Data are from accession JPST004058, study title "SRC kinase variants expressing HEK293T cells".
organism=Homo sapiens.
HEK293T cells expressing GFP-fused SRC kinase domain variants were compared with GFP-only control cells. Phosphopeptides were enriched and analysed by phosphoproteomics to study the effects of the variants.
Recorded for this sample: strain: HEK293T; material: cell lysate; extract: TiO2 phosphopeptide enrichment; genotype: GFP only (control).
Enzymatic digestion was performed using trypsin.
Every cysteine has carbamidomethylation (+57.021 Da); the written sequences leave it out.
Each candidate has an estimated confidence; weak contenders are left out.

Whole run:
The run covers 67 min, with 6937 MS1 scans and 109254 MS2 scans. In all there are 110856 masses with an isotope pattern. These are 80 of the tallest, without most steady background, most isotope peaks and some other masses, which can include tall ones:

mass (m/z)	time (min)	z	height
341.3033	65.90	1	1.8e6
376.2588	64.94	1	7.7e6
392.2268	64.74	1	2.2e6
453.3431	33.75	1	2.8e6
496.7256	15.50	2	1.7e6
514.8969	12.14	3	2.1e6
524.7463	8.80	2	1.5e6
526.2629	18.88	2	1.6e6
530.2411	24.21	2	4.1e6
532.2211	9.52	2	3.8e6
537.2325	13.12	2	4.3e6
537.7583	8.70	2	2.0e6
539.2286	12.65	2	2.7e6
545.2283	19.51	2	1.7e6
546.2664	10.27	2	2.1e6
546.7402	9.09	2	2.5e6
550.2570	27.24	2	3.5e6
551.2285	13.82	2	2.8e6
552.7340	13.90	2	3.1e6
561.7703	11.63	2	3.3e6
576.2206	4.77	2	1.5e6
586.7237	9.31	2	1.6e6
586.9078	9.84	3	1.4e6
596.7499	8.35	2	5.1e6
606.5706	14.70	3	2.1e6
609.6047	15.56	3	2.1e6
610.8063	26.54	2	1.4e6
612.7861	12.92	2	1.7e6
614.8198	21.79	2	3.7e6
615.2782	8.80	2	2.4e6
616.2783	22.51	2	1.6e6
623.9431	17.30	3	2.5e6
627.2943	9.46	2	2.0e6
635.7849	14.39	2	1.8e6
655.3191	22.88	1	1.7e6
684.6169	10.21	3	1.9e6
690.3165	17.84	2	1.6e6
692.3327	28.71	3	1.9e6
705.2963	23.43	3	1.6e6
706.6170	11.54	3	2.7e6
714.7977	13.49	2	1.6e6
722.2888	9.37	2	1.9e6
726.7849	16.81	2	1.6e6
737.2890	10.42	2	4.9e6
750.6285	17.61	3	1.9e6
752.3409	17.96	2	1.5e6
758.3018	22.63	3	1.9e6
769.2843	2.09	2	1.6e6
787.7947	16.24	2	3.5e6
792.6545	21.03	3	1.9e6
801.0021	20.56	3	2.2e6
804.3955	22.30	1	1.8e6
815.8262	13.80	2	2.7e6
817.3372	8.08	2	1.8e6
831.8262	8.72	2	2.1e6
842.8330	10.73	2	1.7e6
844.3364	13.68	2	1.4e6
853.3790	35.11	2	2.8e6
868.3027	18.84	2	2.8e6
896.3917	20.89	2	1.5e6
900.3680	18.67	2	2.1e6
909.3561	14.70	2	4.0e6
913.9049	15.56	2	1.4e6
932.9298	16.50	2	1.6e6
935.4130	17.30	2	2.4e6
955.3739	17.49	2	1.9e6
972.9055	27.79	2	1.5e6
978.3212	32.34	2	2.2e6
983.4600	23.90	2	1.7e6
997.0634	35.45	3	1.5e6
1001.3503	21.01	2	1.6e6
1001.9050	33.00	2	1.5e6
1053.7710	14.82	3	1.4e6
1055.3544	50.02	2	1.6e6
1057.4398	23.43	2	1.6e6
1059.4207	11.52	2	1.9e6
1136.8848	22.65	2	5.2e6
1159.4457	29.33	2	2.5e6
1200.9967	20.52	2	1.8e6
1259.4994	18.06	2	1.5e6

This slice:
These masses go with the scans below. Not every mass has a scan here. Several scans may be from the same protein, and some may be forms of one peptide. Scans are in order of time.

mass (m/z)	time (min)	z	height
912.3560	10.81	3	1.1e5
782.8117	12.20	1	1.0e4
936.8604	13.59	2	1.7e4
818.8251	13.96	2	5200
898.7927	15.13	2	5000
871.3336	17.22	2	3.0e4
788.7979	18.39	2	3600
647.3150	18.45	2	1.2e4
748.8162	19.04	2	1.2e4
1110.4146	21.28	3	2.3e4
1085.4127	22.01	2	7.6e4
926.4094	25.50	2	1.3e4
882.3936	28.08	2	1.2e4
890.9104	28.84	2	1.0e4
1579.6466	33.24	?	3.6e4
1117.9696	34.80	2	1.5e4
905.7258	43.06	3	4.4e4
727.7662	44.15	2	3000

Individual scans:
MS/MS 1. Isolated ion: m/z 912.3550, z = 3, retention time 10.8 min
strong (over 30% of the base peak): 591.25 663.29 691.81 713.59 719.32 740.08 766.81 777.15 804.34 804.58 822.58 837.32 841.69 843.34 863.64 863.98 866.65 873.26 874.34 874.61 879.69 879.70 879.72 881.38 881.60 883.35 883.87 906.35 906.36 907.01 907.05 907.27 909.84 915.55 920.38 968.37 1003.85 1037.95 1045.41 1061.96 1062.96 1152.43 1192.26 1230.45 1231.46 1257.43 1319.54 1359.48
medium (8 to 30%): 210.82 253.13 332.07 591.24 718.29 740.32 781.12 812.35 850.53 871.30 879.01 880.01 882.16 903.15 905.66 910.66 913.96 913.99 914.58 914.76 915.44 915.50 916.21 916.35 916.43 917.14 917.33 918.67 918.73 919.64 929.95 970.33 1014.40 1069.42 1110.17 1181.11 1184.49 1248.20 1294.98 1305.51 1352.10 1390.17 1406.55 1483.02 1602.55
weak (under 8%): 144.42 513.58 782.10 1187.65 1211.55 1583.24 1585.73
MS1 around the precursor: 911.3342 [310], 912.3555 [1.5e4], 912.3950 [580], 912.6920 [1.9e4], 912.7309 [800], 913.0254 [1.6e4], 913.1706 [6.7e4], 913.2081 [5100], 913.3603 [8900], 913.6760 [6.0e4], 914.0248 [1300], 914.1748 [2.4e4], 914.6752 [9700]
Ranked matches: no confident match

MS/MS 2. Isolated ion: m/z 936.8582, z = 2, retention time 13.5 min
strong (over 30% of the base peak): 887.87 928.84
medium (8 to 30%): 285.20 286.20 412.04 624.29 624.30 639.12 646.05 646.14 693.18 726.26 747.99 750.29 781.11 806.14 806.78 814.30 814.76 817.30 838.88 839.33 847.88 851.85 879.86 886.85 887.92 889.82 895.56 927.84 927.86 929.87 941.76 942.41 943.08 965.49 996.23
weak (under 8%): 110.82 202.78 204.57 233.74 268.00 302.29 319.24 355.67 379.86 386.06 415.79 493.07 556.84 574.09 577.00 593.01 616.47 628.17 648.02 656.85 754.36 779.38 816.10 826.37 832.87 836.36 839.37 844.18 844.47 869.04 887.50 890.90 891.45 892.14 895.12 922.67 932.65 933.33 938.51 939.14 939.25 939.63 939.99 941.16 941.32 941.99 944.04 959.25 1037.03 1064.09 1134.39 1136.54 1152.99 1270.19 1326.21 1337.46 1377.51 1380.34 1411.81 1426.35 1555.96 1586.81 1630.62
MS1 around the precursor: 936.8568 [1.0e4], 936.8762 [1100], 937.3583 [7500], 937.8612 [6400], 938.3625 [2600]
Ranked matches:
#1 RKPS(+79.97)TS(+79.97)DDSDSNFEK, toss-up
#2 RKPST(+79.97)S(+79.97)DDSDSNFEK, long shot
#3 RKPS(+79.97)T(+79.97)SDDSDSNFEK, long shot
Positional isomers that this scan does not fully resolve.
Peaks accounted for (first sequence): b2 (285.20), y5 (624.30), b13-H3PO4(2+) (750.29), b6 (817.30), y7 (826.37), prec-H3PO4(2+) (887.87), prec-H2O(2+) (927.86), b9 (1134.39)

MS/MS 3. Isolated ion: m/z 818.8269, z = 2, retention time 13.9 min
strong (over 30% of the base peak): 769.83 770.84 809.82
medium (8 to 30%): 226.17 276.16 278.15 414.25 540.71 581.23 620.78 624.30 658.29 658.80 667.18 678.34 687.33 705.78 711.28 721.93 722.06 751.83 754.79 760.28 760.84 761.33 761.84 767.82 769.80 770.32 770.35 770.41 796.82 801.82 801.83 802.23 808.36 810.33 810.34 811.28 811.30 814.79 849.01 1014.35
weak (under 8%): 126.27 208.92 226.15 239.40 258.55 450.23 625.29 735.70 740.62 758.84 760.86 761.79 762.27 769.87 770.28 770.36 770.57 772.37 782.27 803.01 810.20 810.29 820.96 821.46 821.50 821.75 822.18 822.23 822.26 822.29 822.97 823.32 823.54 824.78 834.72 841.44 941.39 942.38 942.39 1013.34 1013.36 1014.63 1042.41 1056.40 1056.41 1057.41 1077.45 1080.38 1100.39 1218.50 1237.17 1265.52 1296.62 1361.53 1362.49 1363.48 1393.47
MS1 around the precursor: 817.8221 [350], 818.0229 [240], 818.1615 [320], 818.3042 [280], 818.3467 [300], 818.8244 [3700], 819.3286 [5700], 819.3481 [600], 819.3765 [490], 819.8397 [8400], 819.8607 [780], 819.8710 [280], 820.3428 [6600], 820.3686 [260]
Ranked matches:
#1 KPS(+79.97)TSDDSDSNFEK, toss-up
#2 KPSTS(+79.97)DDSDSNFEK, long shot
#3 KPST(+79.97)SDDSDSNFEK, long shot
Positional isomers that this scan does not fully resolve.
Peaks accounted for (first sequence): b2 (226.15), b5 (581.23), y5 (624.30), y13-H3PO4(2+) (705.78), y13(2+) (754.79), prec-H3PO4(2+) (769.83), y7-H2O (808.36), prec-H2O(2+) (809.82), b7 (811.28), y8 (941.39), b9 (1013.34), y9 (1056.41), b10 (1100.39), y12-H2O (1393.47)

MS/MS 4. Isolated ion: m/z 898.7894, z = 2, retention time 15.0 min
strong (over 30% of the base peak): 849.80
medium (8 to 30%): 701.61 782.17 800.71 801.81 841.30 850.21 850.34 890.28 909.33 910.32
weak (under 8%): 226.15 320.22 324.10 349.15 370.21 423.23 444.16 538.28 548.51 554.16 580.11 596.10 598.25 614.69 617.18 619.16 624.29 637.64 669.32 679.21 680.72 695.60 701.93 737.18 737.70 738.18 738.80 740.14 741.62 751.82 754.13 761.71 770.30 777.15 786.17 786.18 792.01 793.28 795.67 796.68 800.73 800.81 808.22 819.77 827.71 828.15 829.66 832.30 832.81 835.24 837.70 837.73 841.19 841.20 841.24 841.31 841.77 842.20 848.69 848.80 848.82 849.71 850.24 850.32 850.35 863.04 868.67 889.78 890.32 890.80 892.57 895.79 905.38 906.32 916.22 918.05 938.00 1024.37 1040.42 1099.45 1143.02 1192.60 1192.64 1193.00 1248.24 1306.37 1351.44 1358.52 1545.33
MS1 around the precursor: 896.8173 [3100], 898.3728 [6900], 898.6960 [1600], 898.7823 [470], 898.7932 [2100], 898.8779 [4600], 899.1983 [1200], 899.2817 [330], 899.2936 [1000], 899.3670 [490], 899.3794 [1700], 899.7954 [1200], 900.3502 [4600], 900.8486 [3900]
Ranked matches: unidentified

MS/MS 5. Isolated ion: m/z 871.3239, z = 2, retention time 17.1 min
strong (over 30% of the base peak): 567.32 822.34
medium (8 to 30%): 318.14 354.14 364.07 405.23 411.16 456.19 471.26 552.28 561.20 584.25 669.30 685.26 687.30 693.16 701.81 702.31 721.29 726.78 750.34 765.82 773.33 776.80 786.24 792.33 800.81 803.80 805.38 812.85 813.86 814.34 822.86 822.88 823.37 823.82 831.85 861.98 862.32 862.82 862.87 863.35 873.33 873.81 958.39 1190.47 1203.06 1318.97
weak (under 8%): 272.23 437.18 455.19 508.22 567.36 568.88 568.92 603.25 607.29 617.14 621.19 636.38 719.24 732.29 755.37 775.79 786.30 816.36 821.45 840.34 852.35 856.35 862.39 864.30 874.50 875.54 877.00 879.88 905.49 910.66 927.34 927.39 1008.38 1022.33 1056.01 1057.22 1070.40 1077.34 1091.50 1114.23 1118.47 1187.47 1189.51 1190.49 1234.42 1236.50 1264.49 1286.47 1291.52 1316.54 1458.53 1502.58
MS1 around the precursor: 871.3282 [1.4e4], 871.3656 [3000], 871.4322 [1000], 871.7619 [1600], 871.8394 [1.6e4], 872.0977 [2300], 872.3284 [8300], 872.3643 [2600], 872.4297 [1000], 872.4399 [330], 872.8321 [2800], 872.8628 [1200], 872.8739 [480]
Ranked matches: no confident match

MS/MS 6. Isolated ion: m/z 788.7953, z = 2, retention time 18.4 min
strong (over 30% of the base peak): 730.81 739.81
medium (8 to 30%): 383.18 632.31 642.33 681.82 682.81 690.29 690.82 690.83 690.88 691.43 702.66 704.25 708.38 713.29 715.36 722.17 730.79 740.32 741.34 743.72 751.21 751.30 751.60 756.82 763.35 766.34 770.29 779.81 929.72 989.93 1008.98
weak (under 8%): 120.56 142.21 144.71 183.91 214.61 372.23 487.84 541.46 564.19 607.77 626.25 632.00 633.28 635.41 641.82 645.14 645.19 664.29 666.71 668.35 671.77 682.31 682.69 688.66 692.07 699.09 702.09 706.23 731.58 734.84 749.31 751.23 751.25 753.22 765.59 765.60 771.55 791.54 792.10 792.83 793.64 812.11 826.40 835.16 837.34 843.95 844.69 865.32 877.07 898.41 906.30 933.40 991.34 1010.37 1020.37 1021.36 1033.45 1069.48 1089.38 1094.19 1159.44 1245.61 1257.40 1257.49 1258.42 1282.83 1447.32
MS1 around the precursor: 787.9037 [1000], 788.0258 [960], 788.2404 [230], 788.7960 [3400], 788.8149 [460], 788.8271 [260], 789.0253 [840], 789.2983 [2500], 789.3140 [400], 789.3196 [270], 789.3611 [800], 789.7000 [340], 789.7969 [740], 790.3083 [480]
Ranked matches: none found

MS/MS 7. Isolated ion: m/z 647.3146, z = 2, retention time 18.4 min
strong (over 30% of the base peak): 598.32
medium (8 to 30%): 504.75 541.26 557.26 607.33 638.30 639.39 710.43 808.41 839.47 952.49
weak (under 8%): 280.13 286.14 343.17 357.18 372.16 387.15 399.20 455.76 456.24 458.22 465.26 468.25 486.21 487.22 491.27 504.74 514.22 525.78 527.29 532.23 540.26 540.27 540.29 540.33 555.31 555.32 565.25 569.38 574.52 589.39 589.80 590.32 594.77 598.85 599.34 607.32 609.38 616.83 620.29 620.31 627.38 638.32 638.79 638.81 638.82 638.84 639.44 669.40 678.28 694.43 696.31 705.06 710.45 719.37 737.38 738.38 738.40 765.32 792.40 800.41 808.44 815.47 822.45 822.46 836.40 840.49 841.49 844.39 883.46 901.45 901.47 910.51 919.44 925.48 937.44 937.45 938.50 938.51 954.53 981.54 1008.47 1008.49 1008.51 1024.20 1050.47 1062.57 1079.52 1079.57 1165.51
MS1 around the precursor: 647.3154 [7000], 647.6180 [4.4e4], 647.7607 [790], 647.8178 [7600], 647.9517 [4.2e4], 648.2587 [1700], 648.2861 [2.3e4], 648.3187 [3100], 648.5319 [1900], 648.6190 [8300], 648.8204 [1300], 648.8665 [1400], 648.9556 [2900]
Ranked matches:
#1 DVAAEAVARS(+79.97)PK, near certain
Peaks accounted for: b3 (286.14), b4 (357.18), y9-H3PO4(2+) (455.76), a5 (458.22), b5 (486.21), y10-H3PO4(2+) (491.27), y9(2+) (504.75), y10(2+) (540.27), y5-H3PO4 (540.33), b6 (557.26), b11-H2O(2+) (565.25), y11(2+) (589.80), prec-H3PO4(2+) (598.32), y5-H2O (620.29), y5 (638.30), b7-H2O (638.32), prec-NH3(2+) (638.79), y6-H3PO4 (639.39), y7-H3PO4 (710.43), y6-H2O (719.37), y6 (737.38), y7 (808.41), y8-H3PO4 (839.47), b9 (883.46), y9-H3PO4 (910.51), y8-H2O (919.44), y8 (937.45), b10-H3PO4 (952.49), y10-H3PO4 (981.54), y9 (1008.49), b10 (1050.47), y10 (1079.52)

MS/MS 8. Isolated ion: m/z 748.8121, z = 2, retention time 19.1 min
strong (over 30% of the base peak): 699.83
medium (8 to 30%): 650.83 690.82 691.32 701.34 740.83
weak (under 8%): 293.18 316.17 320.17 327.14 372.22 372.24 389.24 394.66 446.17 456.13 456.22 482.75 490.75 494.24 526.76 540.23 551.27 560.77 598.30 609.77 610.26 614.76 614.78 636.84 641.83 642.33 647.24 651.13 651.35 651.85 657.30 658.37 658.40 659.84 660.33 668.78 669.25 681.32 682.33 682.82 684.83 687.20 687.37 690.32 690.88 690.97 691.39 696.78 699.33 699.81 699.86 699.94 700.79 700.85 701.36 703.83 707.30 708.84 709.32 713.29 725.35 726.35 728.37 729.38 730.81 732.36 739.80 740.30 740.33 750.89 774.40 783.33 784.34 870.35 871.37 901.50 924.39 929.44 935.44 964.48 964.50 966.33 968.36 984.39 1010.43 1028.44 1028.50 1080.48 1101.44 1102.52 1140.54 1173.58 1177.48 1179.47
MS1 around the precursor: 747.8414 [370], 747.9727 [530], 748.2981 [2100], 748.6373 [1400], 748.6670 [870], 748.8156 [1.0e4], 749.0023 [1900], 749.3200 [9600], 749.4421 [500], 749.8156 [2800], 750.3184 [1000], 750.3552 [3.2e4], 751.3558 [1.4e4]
Ranked matches:
#1 RYPS(+79.97)SISSS(+79.97)PQK, toss-up
#2 RYPSS(+79.97)ISSS(+79.97)PQK, long shot
#3 RYPS(+79.97)SISS(+79.97)SPQK, long shot
#4 RYPSS(+79.97)ISS(+79.97)SPQK, long shot
Positional isomers that this scan does not fully resolve.
Peaks accounted for (first sequence): b2 (320.17), y3 (372.22), prec-H3PO4(2+) (699.83), y6 (713.29), prec-H2O(2+) (739.80), prec-NH3(2+) (740.30), b6 (784.34), b7 (871.37), y10 (1177.48)

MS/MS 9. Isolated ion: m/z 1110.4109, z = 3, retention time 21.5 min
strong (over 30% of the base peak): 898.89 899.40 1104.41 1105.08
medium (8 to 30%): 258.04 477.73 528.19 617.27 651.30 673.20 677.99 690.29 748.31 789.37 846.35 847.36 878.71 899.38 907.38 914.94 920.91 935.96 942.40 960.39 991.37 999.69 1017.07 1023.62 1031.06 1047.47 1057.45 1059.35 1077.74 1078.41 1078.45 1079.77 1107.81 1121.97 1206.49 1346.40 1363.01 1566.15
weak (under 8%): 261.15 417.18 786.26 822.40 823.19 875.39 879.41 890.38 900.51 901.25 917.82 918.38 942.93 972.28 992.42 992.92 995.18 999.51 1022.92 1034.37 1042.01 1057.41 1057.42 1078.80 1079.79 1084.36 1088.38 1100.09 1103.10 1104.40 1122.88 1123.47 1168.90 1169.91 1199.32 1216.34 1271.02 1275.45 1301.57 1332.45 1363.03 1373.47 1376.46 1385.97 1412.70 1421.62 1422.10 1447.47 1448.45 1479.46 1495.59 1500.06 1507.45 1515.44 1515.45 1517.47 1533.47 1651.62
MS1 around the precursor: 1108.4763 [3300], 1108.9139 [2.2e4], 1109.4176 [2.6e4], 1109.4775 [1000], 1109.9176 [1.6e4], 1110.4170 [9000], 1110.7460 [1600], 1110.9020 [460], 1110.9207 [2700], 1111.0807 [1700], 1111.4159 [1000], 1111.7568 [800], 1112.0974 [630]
Ranked matches:
#1 NSCQDS(+79.97)EADEETSPGFDEQEDGSSSQTANK, toss-up
#2 NS(+79.97)CQDSEADEETSPGFDEQEDGSSSQTANK, toss-up
Positional isomers that this scan does not fully resolve.
Peaks accounted for (first sequence): y2 (261.15), y12-H2O(2+) (617.27), y14(2+) (748.31), y8 (822.40), y9 (879.41), y17-NH3(2+) (890.38), y17(2+) (898.89), b7 (901.25), y18(2+) (942.40), b8 (972.28), y19(2+) (992.92), y20(2+) (1057.45), prec-H3PO4(3+) (1077.74), prec-H2O(3+) (1104.41), y21(2+) (1121.97), y11 (1123.47), b10-NH3 (1199.32), y23-NH3(2+) (1206.49), b10 (1216.34), y24-NH3(2+) (1271.02), y25(2+) (1363.01), y14 (1495.59), b13-H2O (1515.45), b13 (1533.47)

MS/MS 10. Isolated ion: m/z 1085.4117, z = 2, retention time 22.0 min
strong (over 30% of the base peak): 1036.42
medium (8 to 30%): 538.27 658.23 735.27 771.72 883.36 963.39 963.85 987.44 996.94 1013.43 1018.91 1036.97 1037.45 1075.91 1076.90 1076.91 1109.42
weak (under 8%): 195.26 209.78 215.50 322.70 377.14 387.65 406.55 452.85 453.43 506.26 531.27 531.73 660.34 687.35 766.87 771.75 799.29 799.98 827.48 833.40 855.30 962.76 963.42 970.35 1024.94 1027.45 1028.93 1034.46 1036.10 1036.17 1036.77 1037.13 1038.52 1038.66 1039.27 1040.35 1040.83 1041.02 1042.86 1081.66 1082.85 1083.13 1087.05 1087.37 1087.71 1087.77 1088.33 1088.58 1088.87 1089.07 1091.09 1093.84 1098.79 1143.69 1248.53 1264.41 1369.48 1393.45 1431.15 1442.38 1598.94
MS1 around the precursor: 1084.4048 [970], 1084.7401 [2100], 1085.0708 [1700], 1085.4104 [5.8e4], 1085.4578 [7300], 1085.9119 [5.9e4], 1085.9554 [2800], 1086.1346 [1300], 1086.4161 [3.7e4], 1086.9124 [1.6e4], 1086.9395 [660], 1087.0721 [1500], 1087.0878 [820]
Ranked matches:
#1 KDSNELS(+79.97)DS(+79.97)AGEEDSADLK, toss-up
#2 KDS(+79.97)NELS(+79.97)DSAGEEDSADLK, long shot
#3 KDS(+79.97)NELSDS(+79.97)AGEEDSADLK, long shot
Positional isomers that this scan does not fully resolve.
Peaks accounted for (first sequence): y9 (963.42), y17(2+) (963.85), y10 (1034.46), prec-H3PO4(2+) (1036.42), prec-NH3(2+) (1076.90), b11 (1264.41), b12 (1393.45)

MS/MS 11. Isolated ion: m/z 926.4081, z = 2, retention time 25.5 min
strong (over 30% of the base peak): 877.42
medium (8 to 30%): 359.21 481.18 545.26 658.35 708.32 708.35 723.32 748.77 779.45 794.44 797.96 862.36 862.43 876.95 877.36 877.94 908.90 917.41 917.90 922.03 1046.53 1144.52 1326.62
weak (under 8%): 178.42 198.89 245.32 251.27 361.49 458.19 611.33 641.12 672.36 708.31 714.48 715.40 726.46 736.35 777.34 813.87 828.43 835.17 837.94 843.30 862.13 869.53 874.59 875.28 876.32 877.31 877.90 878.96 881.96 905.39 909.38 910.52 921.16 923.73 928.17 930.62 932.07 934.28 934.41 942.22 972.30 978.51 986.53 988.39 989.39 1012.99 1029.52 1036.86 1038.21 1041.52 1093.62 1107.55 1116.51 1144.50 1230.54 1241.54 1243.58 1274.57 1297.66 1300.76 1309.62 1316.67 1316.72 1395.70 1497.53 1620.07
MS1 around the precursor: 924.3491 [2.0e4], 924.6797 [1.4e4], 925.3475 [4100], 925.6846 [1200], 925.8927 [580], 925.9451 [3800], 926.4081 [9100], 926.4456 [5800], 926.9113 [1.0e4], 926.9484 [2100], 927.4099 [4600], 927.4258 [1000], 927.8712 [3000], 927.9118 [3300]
Ranked matches:
#1 KT(+79.97)ESPIKLS(+79.97)PAT(+79.97)PSR, likely
#2 KTES(+79.97)PIKLS(+79.97)PAT(+79.97)PSR, long shot
Positional isomers that this scan does not fully resolve.
Peaks accounted for (first sequence): y3 (359.21), y12-H3PO4(2+) (658.35), y6 (708.31), y7-H3PO4 (777.34), y14(2+) (862.36), prec-H3PO4(2+) (877.42), prec-H2O(2+) (917.41), prec-NH3(2+) (917.90), y8 (988.39), b9-H3PO4 (1046.53), y9 (1116.51), b9 (1144.50), b10 (1241.54), y11-NH3 (1309.62), y11 (1326.62)

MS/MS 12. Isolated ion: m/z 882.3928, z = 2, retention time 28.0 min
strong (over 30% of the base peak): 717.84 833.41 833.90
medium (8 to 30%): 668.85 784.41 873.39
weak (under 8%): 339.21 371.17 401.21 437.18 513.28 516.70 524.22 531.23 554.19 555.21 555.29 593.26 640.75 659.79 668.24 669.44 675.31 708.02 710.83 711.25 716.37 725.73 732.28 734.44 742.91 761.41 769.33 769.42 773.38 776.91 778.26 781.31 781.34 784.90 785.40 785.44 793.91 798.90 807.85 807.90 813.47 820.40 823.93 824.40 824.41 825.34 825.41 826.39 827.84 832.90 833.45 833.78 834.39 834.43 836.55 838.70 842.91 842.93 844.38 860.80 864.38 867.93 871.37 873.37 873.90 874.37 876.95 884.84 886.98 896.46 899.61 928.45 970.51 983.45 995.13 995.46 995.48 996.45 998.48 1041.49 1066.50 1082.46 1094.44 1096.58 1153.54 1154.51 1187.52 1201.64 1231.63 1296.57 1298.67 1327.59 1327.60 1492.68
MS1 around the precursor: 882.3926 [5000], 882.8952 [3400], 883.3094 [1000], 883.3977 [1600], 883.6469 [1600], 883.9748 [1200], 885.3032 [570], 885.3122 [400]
Ranked matches:
#1 RLS(+79.97)SSSATLLNS(+79.97)PDR, very likely
#2 RLSS(+79.97)SSATLLNS(+79.97)PDR, long shot
Positional isomers that this scan does not fully resolve.
Peaks accounted for (first sequence): b3-H3PO4 (339.21), b3 (437.18), b5-H3PO4 (513.28), b4 (524.22), y4 (554.19), y5 (668.24), b7 (769.33), y6 (781.31), prec-H3PO4(2+) (833.41), prec-H3PO4(2+) iso1 (833.90), prec-H2O(2+) (873.39), b9 (983.45), y8 (995.46), y9 (1066.50), y10 (1153.54), y12 (1327.59)

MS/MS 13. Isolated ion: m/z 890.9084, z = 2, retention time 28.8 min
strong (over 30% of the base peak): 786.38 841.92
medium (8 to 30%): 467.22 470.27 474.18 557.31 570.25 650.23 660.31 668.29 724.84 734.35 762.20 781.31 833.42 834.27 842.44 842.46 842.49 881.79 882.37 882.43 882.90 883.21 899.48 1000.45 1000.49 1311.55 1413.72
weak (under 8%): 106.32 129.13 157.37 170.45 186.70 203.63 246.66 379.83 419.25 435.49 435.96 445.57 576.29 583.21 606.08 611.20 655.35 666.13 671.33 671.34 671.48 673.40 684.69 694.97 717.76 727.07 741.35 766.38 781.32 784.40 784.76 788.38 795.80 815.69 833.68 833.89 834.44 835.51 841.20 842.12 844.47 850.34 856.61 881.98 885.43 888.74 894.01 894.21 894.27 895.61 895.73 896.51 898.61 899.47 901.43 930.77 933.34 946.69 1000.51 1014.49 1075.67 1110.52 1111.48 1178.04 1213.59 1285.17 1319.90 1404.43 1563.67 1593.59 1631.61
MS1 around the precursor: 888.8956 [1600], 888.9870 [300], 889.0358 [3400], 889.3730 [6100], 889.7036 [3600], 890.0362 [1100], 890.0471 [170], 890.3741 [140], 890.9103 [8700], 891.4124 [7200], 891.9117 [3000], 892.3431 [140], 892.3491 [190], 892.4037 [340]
Ranked matches:
#1 GGIM(+15.99)APKDIMTNT(+79.97)HAK, toss-up
#2 GGIM(+15.99)APKDIMT(+79.97)NTHAK, long shot
Positional isomers that this scan does not fully resolve.
Peaks accounted for (first sequence): b7 (671.34), b8 (786.38), y14(2+) (833.89), prec-H3PO4(2+) (841.92), y7 (882.37), b9-NH3 (882.43), b9 (899.47), b14 (1563.67)

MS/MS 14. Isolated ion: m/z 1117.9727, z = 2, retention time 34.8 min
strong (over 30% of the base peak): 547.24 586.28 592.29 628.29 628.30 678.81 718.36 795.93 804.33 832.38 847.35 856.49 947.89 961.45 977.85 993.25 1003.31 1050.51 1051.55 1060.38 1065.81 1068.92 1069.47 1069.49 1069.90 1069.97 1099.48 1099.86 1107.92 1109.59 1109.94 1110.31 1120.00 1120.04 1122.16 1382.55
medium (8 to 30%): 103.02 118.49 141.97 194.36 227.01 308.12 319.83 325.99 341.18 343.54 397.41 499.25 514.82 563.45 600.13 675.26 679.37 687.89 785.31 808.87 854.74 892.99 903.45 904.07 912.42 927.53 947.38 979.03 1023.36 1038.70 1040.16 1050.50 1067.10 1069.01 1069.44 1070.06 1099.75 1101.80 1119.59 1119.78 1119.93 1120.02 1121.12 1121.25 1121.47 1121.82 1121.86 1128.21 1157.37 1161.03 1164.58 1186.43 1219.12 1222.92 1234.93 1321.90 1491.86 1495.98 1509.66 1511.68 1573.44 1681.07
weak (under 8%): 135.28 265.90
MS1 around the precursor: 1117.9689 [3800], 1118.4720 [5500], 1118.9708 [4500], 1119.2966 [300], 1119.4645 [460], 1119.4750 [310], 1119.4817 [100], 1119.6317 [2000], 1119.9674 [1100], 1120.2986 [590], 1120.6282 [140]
Ranked matches:
#1 GPVSGTEPEPVYSMEAADY(+79.97)R, toss-up
#2 GPVSGTEPEPVYS(+79.97)MEAADYR, toss-up
#3 GPVSGTEPEPVY(+79.97)SMEAADYR, long shot
Positional isomers that this scan does not fully resolve.
Peaks accounted for (first sequence): b6 (499.25), b7 (628.30), y5 (675.26), y13(2+) (804.33), y16(2+) (947.89)

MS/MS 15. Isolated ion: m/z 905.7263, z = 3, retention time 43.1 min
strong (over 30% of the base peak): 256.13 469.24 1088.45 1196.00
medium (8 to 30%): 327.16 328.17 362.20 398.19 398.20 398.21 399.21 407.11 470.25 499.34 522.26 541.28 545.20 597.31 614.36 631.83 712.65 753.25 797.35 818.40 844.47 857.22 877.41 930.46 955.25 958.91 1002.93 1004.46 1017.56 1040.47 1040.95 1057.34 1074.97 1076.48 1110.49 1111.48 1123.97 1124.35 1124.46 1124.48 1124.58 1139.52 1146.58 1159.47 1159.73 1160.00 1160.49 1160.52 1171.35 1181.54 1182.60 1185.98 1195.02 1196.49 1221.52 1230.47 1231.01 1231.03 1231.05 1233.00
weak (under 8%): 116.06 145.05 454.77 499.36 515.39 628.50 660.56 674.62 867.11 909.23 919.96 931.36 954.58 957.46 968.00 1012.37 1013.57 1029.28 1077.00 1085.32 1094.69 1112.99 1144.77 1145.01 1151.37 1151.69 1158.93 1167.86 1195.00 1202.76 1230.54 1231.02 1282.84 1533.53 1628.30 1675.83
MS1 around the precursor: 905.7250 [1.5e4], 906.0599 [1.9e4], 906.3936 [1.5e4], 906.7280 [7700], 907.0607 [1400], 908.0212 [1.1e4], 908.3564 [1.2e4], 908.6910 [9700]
Ranked matches:
#1 (+42.01)-AAAAAAAGDSDSWDADAFS(+79.97)VEDPVRK, toss-up
#2 (+42.01)-AAAAAAAGDSDS(+79.97)WDADAFSVEDPVRK, long shot
#3 (+42.01)-AAAAAAAGDS(+79.97)DSWDADAFSVEDPVRK, long shot
Positional isomers that this scan does not fully resolve.
Peaks accounted for (first sequence): b3 (256.13), b5 (398.20), b6 (469.24), y4 (499.34), b7-H2O (522.26), y5 (614.36), y16(2+) (958.91), y20-H3PO4(2+) (1074.97), y19(2+) (1088.45), y21-H3PO4(2+) (1110.49), y20(2+) (1123.97), y20(2+) iso1 (1124.48), y9-NH3 (1139.52), y21(2+) (1159.47), y23-H3PO4(2+) (1181.54), y22-H2O(2+) (1185.98), y22(2+) (1195.00), y23-H2O(2+) (1221.52), y23(2+) (1230.54)

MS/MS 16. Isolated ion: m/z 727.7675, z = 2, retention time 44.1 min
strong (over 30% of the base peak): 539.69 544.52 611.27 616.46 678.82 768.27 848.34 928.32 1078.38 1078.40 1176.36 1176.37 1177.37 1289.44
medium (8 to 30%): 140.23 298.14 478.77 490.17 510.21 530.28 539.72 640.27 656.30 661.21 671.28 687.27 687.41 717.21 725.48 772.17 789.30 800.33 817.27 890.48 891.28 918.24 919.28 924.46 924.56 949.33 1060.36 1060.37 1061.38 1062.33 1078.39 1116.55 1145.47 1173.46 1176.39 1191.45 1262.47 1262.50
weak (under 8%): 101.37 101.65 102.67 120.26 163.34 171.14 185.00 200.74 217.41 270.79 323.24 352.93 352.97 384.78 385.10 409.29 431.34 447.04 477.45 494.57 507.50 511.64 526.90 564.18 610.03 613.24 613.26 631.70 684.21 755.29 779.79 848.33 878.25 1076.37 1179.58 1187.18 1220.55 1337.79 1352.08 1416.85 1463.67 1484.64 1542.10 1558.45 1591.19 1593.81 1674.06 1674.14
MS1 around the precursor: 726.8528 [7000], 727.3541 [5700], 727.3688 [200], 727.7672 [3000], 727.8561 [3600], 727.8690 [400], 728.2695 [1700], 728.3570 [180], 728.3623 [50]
Ranked matches:
#1 YLEES(+79.97)DEDDLF, very likely
Peaks accounted for: b6 (817.27), b7-H3PO4 (848.33), b9-H3PO4 (1078.39), b9 (1176.36), b10-H3PO4 (1191.45), b10 (1289.44)

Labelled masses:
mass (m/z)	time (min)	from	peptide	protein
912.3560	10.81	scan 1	unassigned	-
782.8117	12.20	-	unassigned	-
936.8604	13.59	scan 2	RKPS(+79.97)TS(+79.97)DDSDSNFEK (site uncertain)	TOP2A
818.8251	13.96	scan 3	KPS(+79.97)TSDDSDSNFEK (site uncertain)	TOP2A
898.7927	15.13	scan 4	unassigned	-
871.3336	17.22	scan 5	unassigned	-
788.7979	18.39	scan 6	unassigned	-
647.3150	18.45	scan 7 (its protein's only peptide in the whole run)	DVAAEAVARS(+79.97)PK	POMT2 (rests on one peptide)
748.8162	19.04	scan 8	RYPS(+79.97)SISSS(+79.97)PQK (only a guess)	UBAP2L, if the peptide is right
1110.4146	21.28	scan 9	NSCQDS(+79.97)EADEETSPGFDEQEDGSSSQTANK (site uncertain)	PARG
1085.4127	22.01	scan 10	KDSNELS(+79.97)DS(+79.97)AGEEDSADLK (site uncertain)	MORC2
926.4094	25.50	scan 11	KT(+79.97)ESPIKLS(+79.97)PAT(+79.97)PSR (site uncertain)	MORC2
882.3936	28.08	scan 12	RLS(+79.97)SSSATLLNS(+79.97)PDR (site uncertain)	MAP7
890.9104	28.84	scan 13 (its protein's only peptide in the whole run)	GGIM(+15.99)APKDIMTNT(+79.97)HAK (site uncertain)	KLHL12 (rests on one peptide)
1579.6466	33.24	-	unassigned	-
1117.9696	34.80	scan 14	GPVSGTEPEPVYSMEAADY(+79.97)R (site uncertain)	CTTN
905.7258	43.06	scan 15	(+42.01)-AAAAAAAGDSDSWDADAFS(+79.97)VEDPVRK (site uncertain)	EIF3J
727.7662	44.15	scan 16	YLEES(+79.97)DEDDLF	TOP2A

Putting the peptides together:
- Scans 2, 3 and 16: 3 peptides of DNA topoisomerase 2-alpha (TOP2A, P11388). These scans cover residues 1466-1480 and 1521-1531 of its 1531 residues.
- Scans 10 and 11: 2 peptides of ATPase MORC2 (MORC2, Q9Y6X9). These scans cover residues 722-736 and 771-789 of its 1032 residues.